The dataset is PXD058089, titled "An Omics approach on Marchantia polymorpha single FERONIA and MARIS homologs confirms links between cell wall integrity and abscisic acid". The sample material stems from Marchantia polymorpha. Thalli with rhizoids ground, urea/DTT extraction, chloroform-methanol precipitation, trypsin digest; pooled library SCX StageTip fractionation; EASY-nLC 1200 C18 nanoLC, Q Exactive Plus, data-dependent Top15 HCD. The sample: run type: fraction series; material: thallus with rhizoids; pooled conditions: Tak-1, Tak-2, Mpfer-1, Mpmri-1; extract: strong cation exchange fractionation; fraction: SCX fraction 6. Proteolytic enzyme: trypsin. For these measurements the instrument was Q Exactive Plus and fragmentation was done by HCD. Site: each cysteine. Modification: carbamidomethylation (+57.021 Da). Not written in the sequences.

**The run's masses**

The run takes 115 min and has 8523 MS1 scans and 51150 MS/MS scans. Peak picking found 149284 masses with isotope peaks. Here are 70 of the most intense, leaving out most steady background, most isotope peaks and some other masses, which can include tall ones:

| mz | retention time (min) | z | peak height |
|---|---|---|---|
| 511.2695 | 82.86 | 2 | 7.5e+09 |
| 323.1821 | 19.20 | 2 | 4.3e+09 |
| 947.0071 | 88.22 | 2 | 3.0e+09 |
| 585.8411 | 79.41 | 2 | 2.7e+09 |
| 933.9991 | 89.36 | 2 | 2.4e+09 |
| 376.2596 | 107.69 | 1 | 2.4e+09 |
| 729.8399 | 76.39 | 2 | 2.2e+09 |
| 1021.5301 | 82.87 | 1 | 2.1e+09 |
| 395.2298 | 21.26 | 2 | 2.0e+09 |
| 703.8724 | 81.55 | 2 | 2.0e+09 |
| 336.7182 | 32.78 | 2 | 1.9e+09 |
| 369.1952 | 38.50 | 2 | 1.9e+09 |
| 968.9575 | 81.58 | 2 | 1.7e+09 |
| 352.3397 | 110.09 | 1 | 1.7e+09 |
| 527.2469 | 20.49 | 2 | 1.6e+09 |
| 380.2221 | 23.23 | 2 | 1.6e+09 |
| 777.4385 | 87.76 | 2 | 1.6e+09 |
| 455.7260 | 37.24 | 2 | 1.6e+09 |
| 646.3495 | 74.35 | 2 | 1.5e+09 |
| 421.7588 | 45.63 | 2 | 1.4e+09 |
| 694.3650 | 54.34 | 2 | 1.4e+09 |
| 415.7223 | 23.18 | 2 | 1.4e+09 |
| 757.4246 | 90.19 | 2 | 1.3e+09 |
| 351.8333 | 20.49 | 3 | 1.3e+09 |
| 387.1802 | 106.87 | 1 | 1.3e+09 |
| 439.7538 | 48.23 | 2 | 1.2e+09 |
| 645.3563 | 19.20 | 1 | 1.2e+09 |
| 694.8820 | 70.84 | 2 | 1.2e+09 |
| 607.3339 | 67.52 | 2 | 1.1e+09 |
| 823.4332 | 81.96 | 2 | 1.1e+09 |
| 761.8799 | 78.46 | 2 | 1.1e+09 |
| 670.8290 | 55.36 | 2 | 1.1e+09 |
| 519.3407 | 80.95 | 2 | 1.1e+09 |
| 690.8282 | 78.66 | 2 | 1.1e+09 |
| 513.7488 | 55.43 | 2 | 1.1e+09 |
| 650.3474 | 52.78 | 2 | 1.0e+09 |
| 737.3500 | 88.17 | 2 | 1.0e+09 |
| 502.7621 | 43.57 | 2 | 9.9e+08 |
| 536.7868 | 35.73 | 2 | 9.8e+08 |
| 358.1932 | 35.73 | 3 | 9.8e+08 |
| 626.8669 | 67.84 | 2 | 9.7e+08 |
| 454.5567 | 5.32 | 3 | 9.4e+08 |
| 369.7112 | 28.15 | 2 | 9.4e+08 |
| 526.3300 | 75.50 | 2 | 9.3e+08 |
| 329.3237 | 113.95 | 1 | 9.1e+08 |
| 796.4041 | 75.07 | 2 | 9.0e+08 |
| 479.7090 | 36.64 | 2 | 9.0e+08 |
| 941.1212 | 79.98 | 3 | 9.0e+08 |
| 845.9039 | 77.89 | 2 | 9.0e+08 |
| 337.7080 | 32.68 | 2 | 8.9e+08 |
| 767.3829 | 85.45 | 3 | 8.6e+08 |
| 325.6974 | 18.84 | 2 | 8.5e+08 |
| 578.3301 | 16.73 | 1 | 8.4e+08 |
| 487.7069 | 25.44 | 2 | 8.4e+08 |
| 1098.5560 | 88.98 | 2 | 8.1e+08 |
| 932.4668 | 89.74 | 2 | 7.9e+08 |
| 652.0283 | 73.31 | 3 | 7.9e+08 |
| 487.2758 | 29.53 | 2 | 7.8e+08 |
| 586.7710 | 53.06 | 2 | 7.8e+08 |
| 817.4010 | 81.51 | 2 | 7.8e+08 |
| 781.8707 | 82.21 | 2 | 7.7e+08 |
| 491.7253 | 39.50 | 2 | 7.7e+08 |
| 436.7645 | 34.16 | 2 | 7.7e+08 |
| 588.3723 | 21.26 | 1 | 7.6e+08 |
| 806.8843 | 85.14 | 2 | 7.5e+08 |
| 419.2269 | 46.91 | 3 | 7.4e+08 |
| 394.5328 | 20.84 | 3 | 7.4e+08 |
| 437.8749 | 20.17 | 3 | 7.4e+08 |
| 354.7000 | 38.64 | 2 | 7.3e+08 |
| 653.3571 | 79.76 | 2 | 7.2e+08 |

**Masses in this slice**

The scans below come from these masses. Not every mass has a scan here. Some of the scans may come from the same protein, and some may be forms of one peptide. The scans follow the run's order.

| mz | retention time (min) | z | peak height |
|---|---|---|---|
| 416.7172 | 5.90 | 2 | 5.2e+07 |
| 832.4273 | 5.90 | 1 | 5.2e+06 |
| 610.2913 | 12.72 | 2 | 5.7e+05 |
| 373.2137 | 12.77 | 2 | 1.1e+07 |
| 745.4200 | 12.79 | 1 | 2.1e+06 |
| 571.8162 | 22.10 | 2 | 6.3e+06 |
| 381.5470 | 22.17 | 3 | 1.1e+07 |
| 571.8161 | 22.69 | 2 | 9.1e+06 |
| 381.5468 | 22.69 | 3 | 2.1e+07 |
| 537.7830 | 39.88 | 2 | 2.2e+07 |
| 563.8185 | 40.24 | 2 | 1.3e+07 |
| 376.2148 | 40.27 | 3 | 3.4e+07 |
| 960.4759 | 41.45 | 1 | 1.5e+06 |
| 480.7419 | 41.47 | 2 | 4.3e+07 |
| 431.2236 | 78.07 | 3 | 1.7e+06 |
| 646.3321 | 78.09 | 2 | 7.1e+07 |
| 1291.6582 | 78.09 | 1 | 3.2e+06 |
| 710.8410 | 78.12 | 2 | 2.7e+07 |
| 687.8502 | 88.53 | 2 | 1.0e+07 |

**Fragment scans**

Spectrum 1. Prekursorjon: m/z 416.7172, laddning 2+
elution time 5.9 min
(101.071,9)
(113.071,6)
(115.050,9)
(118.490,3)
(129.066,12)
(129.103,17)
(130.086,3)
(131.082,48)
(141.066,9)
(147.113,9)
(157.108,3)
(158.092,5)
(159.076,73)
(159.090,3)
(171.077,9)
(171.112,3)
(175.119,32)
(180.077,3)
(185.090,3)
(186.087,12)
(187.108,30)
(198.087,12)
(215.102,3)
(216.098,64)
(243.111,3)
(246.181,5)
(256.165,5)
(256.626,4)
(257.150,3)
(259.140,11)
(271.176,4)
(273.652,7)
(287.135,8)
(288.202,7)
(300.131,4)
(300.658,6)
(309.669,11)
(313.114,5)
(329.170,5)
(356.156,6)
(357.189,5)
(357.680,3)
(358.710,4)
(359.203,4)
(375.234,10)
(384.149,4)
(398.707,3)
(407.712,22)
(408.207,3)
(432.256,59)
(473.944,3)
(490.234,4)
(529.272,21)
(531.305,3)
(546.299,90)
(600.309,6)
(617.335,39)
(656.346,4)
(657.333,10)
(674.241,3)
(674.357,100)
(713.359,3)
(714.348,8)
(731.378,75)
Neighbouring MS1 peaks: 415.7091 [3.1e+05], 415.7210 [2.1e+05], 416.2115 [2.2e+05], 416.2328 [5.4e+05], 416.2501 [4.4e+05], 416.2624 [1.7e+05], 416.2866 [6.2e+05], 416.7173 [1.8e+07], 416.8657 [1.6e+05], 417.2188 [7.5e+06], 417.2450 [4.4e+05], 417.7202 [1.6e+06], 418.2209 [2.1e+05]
Putative peptide: TGGANGSIR
Confidence: 99%
Source protein: L-ascorbate peroxidase (AXG93_4773s1240, A0A176WKK7)
Peak assignments:
101.071,internal GA-CO
115.050,internal GG
129.066,internal GA
131.082,a2
141.066,b2-H2O
157.108,y1-H2O
158.092,y1-NH3
159.076,b2
175.119,y1
186.087,internal AN
198.087,b3-H2O
216.098,b3
243.111,internal GAN
259.140,a4
271.176,y2-NH3
273.652,y5++
287.135,b4
288.202,y2
300.131,internal GGAN
300.658,y6-NH3++
329.170,y7-NH3++
357.189,y8-H2O++
357.680,y8-NH3++
375.234,y3
384.149,b5-NH3
407.712,parent-H2O++
408.207,parent-NH3++
432.256,y4
529.272,y5-NH3
546.299,y5
600.309,y6-NH3
617.335,y6
656.346,y7-H2O
657.333,y7-NH3
674.357,y7
714.348,y8-NH3
731.378,y8

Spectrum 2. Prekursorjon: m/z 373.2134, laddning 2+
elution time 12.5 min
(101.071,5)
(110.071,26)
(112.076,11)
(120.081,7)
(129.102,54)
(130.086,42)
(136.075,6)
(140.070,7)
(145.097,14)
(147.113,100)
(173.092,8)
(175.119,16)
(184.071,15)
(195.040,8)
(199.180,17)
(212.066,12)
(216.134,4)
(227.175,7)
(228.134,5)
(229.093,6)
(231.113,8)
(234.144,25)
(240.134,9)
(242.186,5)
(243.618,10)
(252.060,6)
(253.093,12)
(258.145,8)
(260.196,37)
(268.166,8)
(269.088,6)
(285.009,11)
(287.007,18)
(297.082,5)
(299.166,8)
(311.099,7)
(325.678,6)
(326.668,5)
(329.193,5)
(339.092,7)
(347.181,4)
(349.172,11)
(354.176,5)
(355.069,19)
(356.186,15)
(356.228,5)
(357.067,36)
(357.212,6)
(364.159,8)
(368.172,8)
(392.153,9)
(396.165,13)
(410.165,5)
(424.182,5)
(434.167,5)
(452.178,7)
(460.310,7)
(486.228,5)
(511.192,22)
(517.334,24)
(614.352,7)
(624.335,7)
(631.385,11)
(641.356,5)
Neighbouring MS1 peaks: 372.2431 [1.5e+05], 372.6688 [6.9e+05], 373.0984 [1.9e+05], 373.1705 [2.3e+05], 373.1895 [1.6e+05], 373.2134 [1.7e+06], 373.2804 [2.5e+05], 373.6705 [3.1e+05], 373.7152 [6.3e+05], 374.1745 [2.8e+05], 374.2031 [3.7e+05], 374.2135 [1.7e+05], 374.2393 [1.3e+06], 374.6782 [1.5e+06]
Putative peptide: NNGSIIK
Confidence: 98%
Source protein: Large ribosomal subunit protein uL14c (rpl14, P06381)
Peak assignments:
129.102,y1-H2O
130.086,y1-NH3
147.113,y1
212.066,b2-NH3
229.093,b2
240.134,internal GSI-H2O
242.186,y2-H2O
258.145,internal GSI
260.196,y2
269.088,b3-NH3
460.310,y4
486.228,b5
517.334,y5
614.352,y6-NH3

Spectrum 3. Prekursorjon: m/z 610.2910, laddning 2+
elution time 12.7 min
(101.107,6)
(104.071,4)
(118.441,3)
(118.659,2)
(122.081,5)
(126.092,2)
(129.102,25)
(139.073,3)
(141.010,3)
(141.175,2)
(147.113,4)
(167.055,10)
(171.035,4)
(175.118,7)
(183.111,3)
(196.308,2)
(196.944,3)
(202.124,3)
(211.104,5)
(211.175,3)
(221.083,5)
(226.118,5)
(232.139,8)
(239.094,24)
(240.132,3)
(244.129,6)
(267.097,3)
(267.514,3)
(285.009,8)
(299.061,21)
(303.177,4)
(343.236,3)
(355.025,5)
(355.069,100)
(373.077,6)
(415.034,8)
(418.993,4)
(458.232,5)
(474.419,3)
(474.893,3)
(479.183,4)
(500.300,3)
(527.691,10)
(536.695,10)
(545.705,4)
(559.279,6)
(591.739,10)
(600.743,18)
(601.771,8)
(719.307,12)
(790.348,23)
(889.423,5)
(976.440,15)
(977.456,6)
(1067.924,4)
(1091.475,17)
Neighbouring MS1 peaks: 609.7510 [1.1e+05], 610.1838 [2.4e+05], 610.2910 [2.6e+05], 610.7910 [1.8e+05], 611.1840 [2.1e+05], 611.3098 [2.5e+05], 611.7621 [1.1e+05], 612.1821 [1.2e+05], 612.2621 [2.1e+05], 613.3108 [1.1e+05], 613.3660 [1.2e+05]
Putative peptide: KDSVACTPEGR
Confidence: 99%
Source protein: L-ascorbate peroxidase (AXG93_4773s1240, A0A176WKK7)
Peak assignments:
101.107,a1
175.118,y1
226.118,b2-H2O
232.139,y2
244.129,b2
458.232,y4
559.279,y5
601.771,parent-NH3++
719.307,y6
790.348,y7
889.423,y8
976.440,y9
1091.475,y10

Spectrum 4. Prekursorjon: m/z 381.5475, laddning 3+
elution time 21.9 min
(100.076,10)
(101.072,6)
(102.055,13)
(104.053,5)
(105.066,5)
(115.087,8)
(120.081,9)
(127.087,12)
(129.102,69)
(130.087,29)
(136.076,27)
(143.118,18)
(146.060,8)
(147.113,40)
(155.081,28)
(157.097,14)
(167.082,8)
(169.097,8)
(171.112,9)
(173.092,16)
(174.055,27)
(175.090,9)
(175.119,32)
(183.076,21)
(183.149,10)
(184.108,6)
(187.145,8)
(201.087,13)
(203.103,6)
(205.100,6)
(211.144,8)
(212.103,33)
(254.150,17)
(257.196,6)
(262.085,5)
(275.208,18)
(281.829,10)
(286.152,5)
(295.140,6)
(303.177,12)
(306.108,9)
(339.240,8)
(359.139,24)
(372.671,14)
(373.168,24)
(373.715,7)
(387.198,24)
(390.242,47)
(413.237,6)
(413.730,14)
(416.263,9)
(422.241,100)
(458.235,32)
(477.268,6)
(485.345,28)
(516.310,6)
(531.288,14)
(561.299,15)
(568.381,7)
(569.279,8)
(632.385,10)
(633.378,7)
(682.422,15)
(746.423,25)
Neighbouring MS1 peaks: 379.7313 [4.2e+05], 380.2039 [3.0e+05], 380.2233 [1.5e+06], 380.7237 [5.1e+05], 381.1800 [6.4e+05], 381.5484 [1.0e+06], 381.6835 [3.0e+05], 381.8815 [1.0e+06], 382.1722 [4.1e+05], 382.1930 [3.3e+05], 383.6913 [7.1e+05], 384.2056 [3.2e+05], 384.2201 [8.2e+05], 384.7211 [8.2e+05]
Putative peptide: EAVPNM(+15.99)PIKK
Confidence: 99%
Source protein: Large ribosomal subunit protein uL14c (rpl14, P06381)
Peak assignments:
102.055,a1
104.053,imm. M
129.102,y1-H2O
130.087,y1-NH3
147.113,y1
173.092,a2
183.076,b2-H2O
201.087,b2
257.196,y2-H2O
275.208,y2
281.829,y7+++
339.240,internal PIK
359.139,internal PNM(+15.99)
373.715,y6++
390.242,y7-CH4SO++
413.730,y7-NH3++
422.241,y7++
485.345,y4
568.381,y5-CH4SO
569.279,internal PNM(+15.99)PI
632.385,y5
682.422,y6-CH4SO
746.423,y6

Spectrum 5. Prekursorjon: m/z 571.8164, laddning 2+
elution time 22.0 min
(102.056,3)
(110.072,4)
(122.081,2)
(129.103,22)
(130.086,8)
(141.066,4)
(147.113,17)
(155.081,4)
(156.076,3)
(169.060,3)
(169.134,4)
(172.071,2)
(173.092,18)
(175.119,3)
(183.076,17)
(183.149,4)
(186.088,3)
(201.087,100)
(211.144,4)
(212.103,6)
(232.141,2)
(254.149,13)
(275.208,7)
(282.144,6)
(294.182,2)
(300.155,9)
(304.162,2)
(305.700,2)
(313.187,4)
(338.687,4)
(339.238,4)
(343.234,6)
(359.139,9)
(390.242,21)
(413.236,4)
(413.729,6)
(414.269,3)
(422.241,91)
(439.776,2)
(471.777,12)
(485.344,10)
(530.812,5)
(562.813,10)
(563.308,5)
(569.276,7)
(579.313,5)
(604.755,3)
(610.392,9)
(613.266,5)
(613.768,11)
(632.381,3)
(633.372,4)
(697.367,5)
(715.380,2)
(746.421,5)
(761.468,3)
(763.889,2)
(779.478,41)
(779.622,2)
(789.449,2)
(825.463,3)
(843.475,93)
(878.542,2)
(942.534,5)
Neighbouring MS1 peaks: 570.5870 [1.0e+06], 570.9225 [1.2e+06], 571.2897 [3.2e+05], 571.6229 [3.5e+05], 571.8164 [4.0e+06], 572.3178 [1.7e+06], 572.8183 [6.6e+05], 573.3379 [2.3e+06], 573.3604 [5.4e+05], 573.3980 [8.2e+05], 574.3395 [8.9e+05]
Same neutral mass as scan 4, at another charge and at about the same time. Shared peaks include scan 4's b2, y1, y2, y4, y5, y6 and y7++.
Putative peptide: EAVPNM(+15.99)PIKK
Confidence: 99%
Source protein: Large ribosomal subunit protein uL14c (rpl14, P06381)
Peak assignments:
102.056,a1
129.103,y1-H2O
130.086,y1-NH3
147.113,y1
173.092,a2
183.076,b2-H2O
183.149,internal PI-CO
201.087,b2
211.144,internal PI
212.103,internal PN
275.208,y2
282.144,b3-H2O
300.155,b3
339.238,internal PIK
359.139,internal PNM(+15.99)
390.242,y7-CH4SO++
413.729,y7-NH3++
422.241,y7++
439.776,y8-CH4SO++
471.777,y8++
485.344,y4
562.813,parent-H2O++
563.308,parent-NH3++
569.276,internal PNM(+15.99)PI
632.381,y5
697.367,internal PNM(+15.99)PIK
746.421,y6
779.478,y7-CH4SO
843.475,y7
878.542,y8-CH4SO

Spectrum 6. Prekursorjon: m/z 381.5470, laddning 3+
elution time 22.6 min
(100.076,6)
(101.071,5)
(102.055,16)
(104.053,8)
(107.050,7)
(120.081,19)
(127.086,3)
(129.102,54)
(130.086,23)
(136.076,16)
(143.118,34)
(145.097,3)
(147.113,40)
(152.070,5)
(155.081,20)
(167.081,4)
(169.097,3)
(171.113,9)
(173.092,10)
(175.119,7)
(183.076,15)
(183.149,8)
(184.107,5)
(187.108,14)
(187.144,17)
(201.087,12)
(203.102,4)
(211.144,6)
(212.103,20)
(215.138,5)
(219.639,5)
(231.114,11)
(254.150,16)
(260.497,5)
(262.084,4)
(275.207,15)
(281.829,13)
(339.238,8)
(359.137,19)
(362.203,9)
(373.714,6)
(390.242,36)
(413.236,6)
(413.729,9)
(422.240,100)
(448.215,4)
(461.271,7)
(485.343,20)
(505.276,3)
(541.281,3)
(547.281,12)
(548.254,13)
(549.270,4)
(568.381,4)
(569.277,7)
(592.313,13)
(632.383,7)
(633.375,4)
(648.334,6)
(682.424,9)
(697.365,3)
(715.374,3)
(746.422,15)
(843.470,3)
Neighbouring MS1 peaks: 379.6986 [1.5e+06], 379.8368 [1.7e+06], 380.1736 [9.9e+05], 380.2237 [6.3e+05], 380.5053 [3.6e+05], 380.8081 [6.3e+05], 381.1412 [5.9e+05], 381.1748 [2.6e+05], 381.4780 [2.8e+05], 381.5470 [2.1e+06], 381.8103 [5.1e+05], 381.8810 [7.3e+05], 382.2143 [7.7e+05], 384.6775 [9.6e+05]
Same neutral mass as scan 5, at another charge. Shared peaks include that scan's b2, y1, y2, y4, y5, y6, y7 and y7++.
Putative peptide: EAVPNM(+15.99)PIKK
Confidence: 99%
Source protein: Large ribosomal subunit protein uL14c (rpl14, P06381)
Peak assignments:
102.055,a1
104.053,imm. M
129.102,y1-H2O
130.086,y1-NH3
147.113,y1
173.092,a2
183.076,b2-H2O
201.087,b2
275.207,y2
281.829,y7+++
339.238,internal PIK
359.137,internal PNM(+15.99)
373.714,y6++
390.242,y7-CH4SO++
413.729,y7-NH3++
422.240,y7++
485.343,y4
568.381,y5-CH4SO
569.277,internal PNM(+15.99)PI
632.383,y5
682.424,y6-CH4SO
697.365,internal PNM(+15.99)PIK
746.422,y6
843.470,y7

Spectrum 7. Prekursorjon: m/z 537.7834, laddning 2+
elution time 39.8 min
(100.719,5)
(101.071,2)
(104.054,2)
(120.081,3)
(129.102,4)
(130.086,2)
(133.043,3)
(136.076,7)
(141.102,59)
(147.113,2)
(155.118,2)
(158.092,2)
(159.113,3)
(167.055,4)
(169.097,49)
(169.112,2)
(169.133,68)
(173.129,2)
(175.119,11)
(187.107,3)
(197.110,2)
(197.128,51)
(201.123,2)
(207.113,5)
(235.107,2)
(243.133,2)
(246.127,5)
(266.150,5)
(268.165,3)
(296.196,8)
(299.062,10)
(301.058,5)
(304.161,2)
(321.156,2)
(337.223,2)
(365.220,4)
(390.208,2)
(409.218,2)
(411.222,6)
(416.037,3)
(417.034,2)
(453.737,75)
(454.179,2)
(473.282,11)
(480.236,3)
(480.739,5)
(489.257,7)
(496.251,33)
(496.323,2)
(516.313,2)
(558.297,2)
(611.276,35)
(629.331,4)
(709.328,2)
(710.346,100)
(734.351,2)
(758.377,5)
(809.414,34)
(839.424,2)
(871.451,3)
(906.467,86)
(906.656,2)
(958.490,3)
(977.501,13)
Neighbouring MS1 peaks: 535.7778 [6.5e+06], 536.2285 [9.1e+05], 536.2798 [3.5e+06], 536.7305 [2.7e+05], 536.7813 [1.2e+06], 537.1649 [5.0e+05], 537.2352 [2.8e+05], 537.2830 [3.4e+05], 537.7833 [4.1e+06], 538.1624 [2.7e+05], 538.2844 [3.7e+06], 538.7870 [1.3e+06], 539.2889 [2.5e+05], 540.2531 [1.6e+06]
Putative peptide: PAPVVDSAYR
Confidence: 99%
Source protein: L-ascorbate peroxidase (AXG93_4773s1240, A0A176WKK7)
Peak assignments:
136.076,imm. Y
141.102,a2
158.092,y1-NH3
169.097,b2
169.133,internal PV-CO
175.119,y1
197.128,internal PV
207.113,internal AY-CO
235.107,internal AY
266.150,b3
268.165,internal APV
296.196,internal PVV
321.156,y2-NH3
337.223,a4
365.220,b4
409.218,y3
411.222,internal PVVD
453.737,y8++
480.739,y9-NH3++
489.257,y9++
496.251,y4
611.276,y5
710.346,y6
809.414,y7
906.467,y8
977.501,y9

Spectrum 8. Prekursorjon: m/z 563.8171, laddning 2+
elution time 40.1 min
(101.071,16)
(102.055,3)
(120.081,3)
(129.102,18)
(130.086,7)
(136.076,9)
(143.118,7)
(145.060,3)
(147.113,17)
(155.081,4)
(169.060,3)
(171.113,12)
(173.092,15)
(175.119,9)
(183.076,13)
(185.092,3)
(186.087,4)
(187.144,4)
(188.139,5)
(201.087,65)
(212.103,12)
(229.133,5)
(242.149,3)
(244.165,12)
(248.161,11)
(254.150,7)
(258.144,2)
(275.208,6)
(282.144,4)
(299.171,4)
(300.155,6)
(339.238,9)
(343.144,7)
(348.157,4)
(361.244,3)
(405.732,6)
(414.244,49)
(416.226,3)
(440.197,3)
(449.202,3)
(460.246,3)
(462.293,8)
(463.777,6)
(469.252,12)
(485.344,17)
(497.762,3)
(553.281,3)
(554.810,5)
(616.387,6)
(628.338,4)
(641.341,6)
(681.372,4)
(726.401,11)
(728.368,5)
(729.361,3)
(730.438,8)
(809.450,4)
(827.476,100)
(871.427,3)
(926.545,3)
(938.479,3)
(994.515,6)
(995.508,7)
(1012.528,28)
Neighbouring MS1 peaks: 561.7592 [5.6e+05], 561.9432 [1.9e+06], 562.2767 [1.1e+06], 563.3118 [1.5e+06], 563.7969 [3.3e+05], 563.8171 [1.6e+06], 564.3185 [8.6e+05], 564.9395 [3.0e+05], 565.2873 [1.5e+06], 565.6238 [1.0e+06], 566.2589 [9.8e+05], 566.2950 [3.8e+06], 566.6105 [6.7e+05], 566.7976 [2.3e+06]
Against scan 5, this peptide measures about 16.00 Da lighter. Shared peaks include that scan's b2, b3, y1, y2 and y4. Shifted by that mass, divided by the ion's charge: scan 5's y5 to 616.387, y7 to 827.476, y7++ to 414.244, y8++ to 463.777.
Putative peptide: EAVPNMPIKK
Confidence: 99%
Source protein: Large ribosomal subunit protein uL14c (rpl14, P06381)
Peak assignments:
102.055,a1
129.102,y1-H2O
130.086,y1-NH3
143.118,internal AV-CO
147.113,y1
171.113,internal AV
173.092,a2
183.076,b2-H2O
201.087,b2
212.103,internal PN
275.208,y2
282.144,b3-H2O
300.155,b3
339.238,internal PIK
343.144,internal PNM
405.732,y7-NH3++
414.244,y7++
440.197,internal PNMP
463.777,y8++
485.344,y4
553.281,internal PNMPI
554.810,parent-H2O++
616.387,y5
681.372,internal PNMPIK
827.476,y7
926.545,y8

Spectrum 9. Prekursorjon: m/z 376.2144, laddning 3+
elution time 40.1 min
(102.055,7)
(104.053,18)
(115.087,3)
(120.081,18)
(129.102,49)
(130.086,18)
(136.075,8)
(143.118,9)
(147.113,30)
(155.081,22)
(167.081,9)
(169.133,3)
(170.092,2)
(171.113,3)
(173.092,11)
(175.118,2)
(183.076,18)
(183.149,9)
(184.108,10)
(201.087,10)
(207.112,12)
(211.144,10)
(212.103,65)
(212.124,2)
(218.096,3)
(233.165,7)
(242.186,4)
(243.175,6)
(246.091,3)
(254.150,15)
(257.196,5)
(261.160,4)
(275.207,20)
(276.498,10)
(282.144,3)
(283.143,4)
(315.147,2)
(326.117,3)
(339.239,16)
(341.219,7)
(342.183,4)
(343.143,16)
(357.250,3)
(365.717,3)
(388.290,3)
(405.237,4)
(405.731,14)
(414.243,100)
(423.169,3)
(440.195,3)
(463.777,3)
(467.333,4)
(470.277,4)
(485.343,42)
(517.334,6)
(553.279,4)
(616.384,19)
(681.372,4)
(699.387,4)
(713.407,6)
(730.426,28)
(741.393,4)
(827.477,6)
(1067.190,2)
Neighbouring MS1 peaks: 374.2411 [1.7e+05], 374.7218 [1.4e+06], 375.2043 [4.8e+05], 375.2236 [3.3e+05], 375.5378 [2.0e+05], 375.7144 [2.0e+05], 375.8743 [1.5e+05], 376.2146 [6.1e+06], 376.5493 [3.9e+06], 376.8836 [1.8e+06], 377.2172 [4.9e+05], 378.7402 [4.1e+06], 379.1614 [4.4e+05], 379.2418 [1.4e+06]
Same neutral mass as scan 8, at another charge and at about the same time. Recurring here: that scan's b2, y1, y2, y4, y5, y7, y7++ and y8++.
Putative peptide: EAVPNMPIKK
Confidence: 99%
Source protein: Large ribosomal subunit protein uL14c (rpl14, P06381)
Peak assignments:
102.055,a1
104.053,imm. M
129.102,y1-H2O
130.086,y1-NH3
143.118,internal AV-CO
147.113,y1
171.113,internal AV
173.092,a2
183.076,b2-H2O
183.149,internal PI-CO
184.108,internal PN-CO
201.087,b2
211.144,internal PI
212.103,internal PN
218.096,internal NM-CO
242.186,internal IK
243.175,y4++
246.091,internal NM
257.196,y2-H2O
275.207,y2
276.498,y7+++
282.144,b3-H2O
339.239,internal PIK
342.183,internal MPI
343.143,internal PNM
365.717,y6++
388.290,y3
405.731,y7-NH3++
414.243,y7++
440.195,internal PNMP
463.777,y8++
467.333,y4-H2O
470.277,internal MPIK
485.343,y4
553.279,internal PNMPI
616.384,y5
681.372,internal PNMPIK
713.407,y6-NH3
730.426,y6
827.477,y7

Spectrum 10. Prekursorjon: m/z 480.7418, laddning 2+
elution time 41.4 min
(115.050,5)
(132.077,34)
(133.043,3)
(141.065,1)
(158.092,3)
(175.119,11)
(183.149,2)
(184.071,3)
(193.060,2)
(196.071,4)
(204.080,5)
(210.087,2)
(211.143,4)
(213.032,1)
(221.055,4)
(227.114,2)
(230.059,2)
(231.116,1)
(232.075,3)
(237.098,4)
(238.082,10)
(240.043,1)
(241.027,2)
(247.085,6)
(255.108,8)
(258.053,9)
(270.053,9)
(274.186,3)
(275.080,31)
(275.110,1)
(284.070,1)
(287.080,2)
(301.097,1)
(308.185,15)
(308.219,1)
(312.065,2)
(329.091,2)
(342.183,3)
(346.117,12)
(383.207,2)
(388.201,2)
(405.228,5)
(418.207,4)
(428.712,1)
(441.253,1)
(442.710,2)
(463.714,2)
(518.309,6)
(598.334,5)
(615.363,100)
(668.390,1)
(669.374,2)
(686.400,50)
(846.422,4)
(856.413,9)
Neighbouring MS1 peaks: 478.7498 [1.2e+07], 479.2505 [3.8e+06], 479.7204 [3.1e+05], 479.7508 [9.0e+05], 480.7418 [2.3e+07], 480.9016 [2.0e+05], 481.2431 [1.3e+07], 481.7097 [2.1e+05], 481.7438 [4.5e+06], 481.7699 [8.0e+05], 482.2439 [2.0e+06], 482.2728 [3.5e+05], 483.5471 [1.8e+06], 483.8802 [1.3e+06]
Putative peptide: NCAPLMVR
Confidence: 99%
Source protein: L-ascorbate peroxidase (AXG93_4773s1240, A0A176WKK7)
Peak assignments:
133.043,imm. C(cam)
158.092,y1-NH3
175.119,y1
183.149,internal PL-CO
204.080,internal CA-CO
211.143,internal PL
231.116,internal MV
232.075,internal CA
247.085,a2
258.053,b2-NH3
274.186,y2
275.080,b2
308.185,y5++
329.091,b3-NH3
342.183,internal PLM
346.117,b3
388.201,y3-NH3
405.228,y3
441.253,internal PLMV
518.309,y4
598.334,y5-NH3
615.363,y5
669.374,y6-NH3
686.400,y6
846.422,y7

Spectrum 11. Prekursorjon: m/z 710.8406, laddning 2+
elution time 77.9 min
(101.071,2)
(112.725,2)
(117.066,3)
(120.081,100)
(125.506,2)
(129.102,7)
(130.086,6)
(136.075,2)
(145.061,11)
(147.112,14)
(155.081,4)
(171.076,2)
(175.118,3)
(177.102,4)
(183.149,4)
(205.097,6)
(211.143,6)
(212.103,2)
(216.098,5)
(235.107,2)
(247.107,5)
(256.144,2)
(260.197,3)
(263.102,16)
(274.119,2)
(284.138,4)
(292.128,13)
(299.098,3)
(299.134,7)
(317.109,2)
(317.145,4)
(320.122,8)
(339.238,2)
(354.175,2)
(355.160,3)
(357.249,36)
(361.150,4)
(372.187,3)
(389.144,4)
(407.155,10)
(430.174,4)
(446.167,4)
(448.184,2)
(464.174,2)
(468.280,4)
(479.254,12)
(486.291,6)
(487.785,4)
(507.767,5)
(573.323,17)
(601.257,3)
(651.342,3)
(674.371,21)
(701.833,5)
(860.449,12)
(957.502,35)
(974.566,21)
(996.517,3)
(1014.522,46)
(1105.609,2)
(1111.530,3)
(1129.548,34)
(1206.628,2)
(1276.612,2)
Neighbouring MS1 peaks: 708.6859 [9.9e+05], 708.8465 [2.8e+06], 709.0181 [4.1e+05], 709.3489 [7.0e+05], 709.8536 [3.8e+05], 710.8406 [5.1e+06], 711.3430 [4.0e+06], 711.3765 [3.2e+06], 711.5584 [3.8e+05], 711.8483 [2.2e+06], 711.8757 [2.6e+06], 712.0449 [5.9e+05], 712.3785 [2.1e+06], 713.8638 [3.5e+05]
Putative peptide: SGFDGPWTSEPLK
Confidence: 99%
Source protein: L-ascorbate peroxidase (AXG93_4773s1240, A0A176WKK7)
Peak assignments:
117.066,a2
120.081,imm. F
129.102,y1-H2O
130.086,y1-NH3
145.061,b2
147.112,y1
155.081,internal GP
177.102,internal GF-CO
183.149,internal PL-CO
205.097,internal GF
211.143,internal PL
235.107,internal FD-CO
256.144,internal PW-CO
260.197,y2
263.102,internal FD
274.119,b3-H2O
284.138,internal PW
292.128,b3
320.122,internal GFD
339.238,y3-H2O
357.249,y3
389.144,b4-H2O
407.155,b4
446.167,b5-H2O
464.174,b5
468.280,y4-H2O
479.254,y8++
486.291,y4
507.767,y9++
573.323,y5
601.257,internal PWTSE
674.371,y6
701.833,parent-H2O++
860.449,y7
957.502,y8
996.517,y9-H2O
1014.522,y9
1111.530,y10-H2O
1129.548,y10
1276.612,y11
Probable co-eluting peptide: SGATMPLIYNINK/2 at m/z 711.38, with b3 216.098, b4 317.145, b5 448.184, y5 651.342, y8 974.566, y9 1105.609

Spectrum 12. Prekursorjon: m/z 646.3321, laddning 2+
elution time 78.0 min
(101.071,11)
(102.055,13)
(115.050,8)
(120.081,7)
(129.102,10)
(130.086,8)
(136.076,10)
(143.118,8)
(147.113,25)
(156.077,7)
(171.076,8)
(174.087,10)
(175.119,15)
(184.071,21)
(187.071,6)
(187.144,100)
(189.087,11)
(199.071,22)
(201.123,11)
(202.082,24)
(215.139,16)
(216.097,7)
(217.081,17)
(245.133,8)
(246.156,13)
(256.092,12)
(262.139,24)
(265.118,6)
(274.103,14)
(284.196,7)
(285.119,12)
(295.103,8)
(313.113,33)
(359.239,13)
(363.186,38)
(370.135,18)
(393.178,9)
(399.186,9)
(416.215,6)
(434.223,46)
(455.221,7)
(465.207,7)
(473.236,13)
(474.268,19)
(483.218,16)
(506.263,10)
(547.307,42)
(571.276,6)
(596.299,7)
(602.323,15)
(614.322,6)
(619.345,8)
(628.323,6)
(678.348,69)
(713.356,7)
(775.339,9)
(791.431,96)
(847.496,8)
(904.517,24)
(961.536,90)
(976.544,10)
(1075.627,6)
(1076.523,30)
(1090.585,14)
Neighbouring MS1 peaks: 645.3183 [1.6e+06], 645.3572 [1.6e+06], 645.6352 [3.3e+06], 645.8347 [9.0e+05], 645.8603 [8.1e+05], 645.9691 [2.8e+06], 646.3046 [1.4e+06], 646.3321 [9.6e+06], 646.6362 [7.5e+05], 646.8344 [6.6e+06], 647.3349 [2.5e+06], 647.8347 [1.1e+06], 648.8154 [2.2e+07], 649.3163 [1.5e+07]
Putative peptide: GGSEGLLMLATDK
Confidence: 99%
Source protein: L-ascorbate peroxidase (AXG93_4773s1240, A0A176WKK7)
Peak assignments:
102.055,imm. E
115.050,b2
129.102,y1-H2O
130.086,y1-NH3
147.113,y1
174.087,a3
184.071,b3-H2O
187.071,internal EG
189.087,internal SE-CO
199.071,internal SE-H2O
202.082,b3
217.081,internal SE
245.133,internal LM
256.092,internal GSE-H2O
262.139,y2
274.103,internal GSE
284.196,internal GLL
313.113,b4-H2O
363.186,y3
370.135,b5-H2O
416.215,y4-H2O
434.223,y4
483.218,b6-H2O
547.307,y5
596.299,b7-H2O
678.348,y6
791.431,y7
904.517,y8
961.536,y9
1090.585,y10

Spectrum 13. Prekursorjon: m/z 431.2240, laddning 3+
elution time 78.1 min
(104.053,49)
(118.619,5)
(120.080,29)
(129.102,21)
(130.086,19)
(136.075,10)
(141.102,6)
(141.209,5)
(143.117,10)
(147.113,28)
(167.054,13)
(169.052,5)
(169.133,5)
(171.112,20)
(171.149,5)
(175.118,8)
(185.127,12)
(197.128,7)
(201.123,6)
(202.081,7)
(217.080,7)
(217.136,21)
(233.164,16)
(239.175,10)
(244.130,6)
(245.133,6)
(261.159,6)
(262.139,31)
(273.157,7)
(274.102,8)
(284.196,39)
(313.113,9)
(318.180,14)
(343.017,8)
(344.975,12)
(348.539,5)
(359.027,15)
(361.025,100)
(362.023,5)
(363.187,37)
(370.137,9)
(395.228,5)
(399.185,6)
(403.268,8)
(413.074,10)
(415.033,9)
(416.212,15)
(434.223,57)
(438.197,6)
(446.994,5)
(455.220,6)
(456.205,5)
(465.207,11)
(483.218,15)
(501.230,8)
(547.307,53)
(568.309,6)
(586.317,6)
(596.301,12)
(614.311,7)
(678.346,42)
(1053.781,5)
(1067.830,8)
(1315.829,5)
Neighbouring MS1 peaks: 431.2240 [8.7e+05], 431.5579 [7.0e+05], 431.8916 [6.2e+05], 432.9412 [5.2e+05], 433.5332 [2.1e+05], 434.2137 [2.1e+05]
The same neutral mass as scan 12, in a different charge state and at about the same time. Recurring here: that scan's b3, y1, y2, y3, y4, y5 and y6.
Putative peptide: GGSEGLLMLATDK
Confidence: 99%
Source protein: L-ascorbate peroxidase (AXG93_4773s1240, A0A176WKK7)
Peak assignments:
104.053,imm. M
129.102,y1-H2O
130.086,y1-NH3
143.117,internal GL-CO
147.113,y1
171.112,internal GL
185.127,internal LA
202.081,b3
217.080,internal SE
217.136,internal LM-CO
244.130,y2-H2O
245.133,internal LM
262.139,y2
274.102,internal GSE
284.196,internal GLL
313.113,b4-H2O
363.187,y3
370.137,b5-H2O
416.212,y4-H2O
434.223,y4
483.218,b6-H2O
501.230,b6
547.307,y5
586.317,a7
596.301,b7-H2O
614.311,b7
678.346,y6

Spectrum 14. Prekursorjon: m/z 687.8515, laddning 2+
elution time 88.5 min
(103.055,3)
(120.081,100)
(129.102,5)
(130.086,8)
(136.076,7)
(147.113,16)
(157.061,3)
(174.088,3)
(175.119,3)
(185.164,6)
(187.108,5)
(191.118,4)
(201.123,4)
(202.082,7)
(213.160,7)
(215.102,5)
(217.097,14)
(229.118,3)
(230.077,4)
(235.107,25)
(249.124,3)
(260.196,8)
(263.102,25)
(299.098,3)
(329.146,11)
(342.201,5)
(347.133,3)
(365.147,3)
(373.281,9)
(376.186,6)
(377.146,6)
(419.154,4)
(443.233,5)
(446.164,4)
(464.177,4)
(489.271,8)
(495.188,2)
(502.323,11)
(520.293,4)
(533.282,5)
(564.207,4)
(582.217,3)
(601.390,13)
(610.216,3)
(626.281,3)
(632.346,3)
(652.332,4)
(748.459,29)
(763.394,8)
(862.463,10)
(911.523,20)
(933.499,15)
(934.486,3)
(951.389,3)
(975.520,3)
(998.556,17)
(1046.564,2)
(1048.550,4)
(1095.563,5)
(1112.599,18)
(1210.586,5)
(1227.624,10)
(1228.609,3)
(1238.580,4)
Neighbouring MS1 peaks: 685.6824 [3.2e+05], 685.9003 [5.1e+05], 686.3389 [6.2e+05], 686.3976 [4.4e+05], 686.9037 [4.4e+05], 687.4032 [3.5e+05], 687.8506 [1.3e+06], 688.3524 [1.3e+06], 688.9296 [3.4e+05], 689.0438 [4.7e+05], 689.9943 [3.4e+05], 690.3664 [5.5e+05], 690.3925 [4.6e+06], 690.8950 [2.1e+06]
Putative peptide: FDNSYFVELIK
Confidence: 99%
Source protein: L-ascorbate peroxidase (AXG93_4773s1240, A0A176WKK7)
Peak assignments:
120.081,imm. F
129.102,y1-H2O
130.086,y1-NH3
136.076,imm. Y
147.113,y1
174.088,internal NS-CO
201.123,internal VE-CO
202.082,internal NS
229.118,internal VE
230.077,internal DN
235.107,a2
260.196,y2
263.102,b2
342.201,internal VEL
347.133,internal NSY-H2O
365.147,internal NSY
373.281,y3
376.186,internal FVE
377.146,b3
446.164,b4-H2O
464.177,b4
489.271,internal FVEL
502.323,y4
601.390,y5
610.216,b5-NH3
748.459,y6
911.523,y7
998.556,y8
1095.563,y9-NH3
1112.599,y9
1210.586,b10-H2O
1227.624,y10

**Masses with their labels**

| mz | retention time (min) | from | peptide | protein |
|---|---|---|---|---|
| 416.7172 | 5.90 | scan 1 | TGGANGSIR | L-ascorbate peroxidase (A0A176WKK7) |
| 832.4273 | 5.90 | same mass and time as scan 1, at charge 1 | TGGANGSIR | L-ascorbate peroxidase (A0A176WKK7) |
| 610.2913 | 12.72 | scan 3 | KDSVACTPEGR | L-ascorbate peroxidase (A0A176WKK7) |
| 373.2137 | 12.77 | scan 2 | NNGSIIK | rpl14 |
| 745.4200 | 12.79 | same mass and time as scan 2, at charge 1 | NNGSIIK | rpl14 |
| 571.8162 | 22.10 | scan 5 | EAVPNM(+15.99)PIKK | rpl14 |
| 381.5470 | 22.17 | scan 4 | EAVPNM(+15.99)PIKK | rpl14 |
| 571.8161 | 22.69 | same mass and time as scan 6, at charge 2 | EAVPNM(+15.99)PIKK | rpl14 |
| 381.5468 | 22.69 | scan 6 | EAVPNM(+15.99)PIKK | rpl14 |
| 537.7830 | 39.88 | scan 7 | PAPVVDSAYR | L-ascorbate peroxidase (A0A176WKK7) |
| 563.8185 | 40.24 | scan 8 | EAVPNMPIKK | rpl14 |
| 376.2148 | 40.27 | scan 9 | EAVPNMPIKK | rpl14 |
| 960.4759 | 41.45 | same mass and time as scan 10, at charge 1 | NCAPLMVR | L-ascorbate peroxidase (A0A176WKK7) |
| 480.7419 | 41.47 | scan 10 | NCAPLMVR | L-ascorbate peroxidase (A0A176WKK7) |
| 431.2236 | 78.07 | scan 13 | GGSEGLLMLATDK | L-ascorbate peroxidase (A0A176WKK7) |
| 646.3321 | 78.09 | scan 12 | GGSEGLLMLATDK | L-ascorbate peroxidase (A0A176WKK7) |
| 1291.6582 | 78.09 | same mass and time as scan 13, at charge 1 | GGSEGLLMLATDK | L-ascorbate peroxidase (A0A176WKK7) |
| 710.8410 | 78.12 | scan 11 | SGFDGPWTSEPLK | L-ascorbate peroxidase (A0A176WKK7) |
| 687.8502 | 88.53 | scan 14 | FDNSYFVELIK | L-ascorbate peroxidase (A0A176WKK7) |

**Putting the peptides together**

- Scans 1, 3, 7, 10, 11, 12, 13 and 14: 7 peptides of L-ascorbate peroxidase (AXG93_4773s1240, A0A176WKK7). These scans cover residues 76-85, 103-110, 125-133, 192-202 and 244-280 of its 369 residues.
- Scans 2, 4, 5, 6, 8 and 9: 2 peptides of Large ribosomal subunit protein uL14c (rpl14, P06381). These scans cover residues 45-54 and 72-78 of its 122 residues.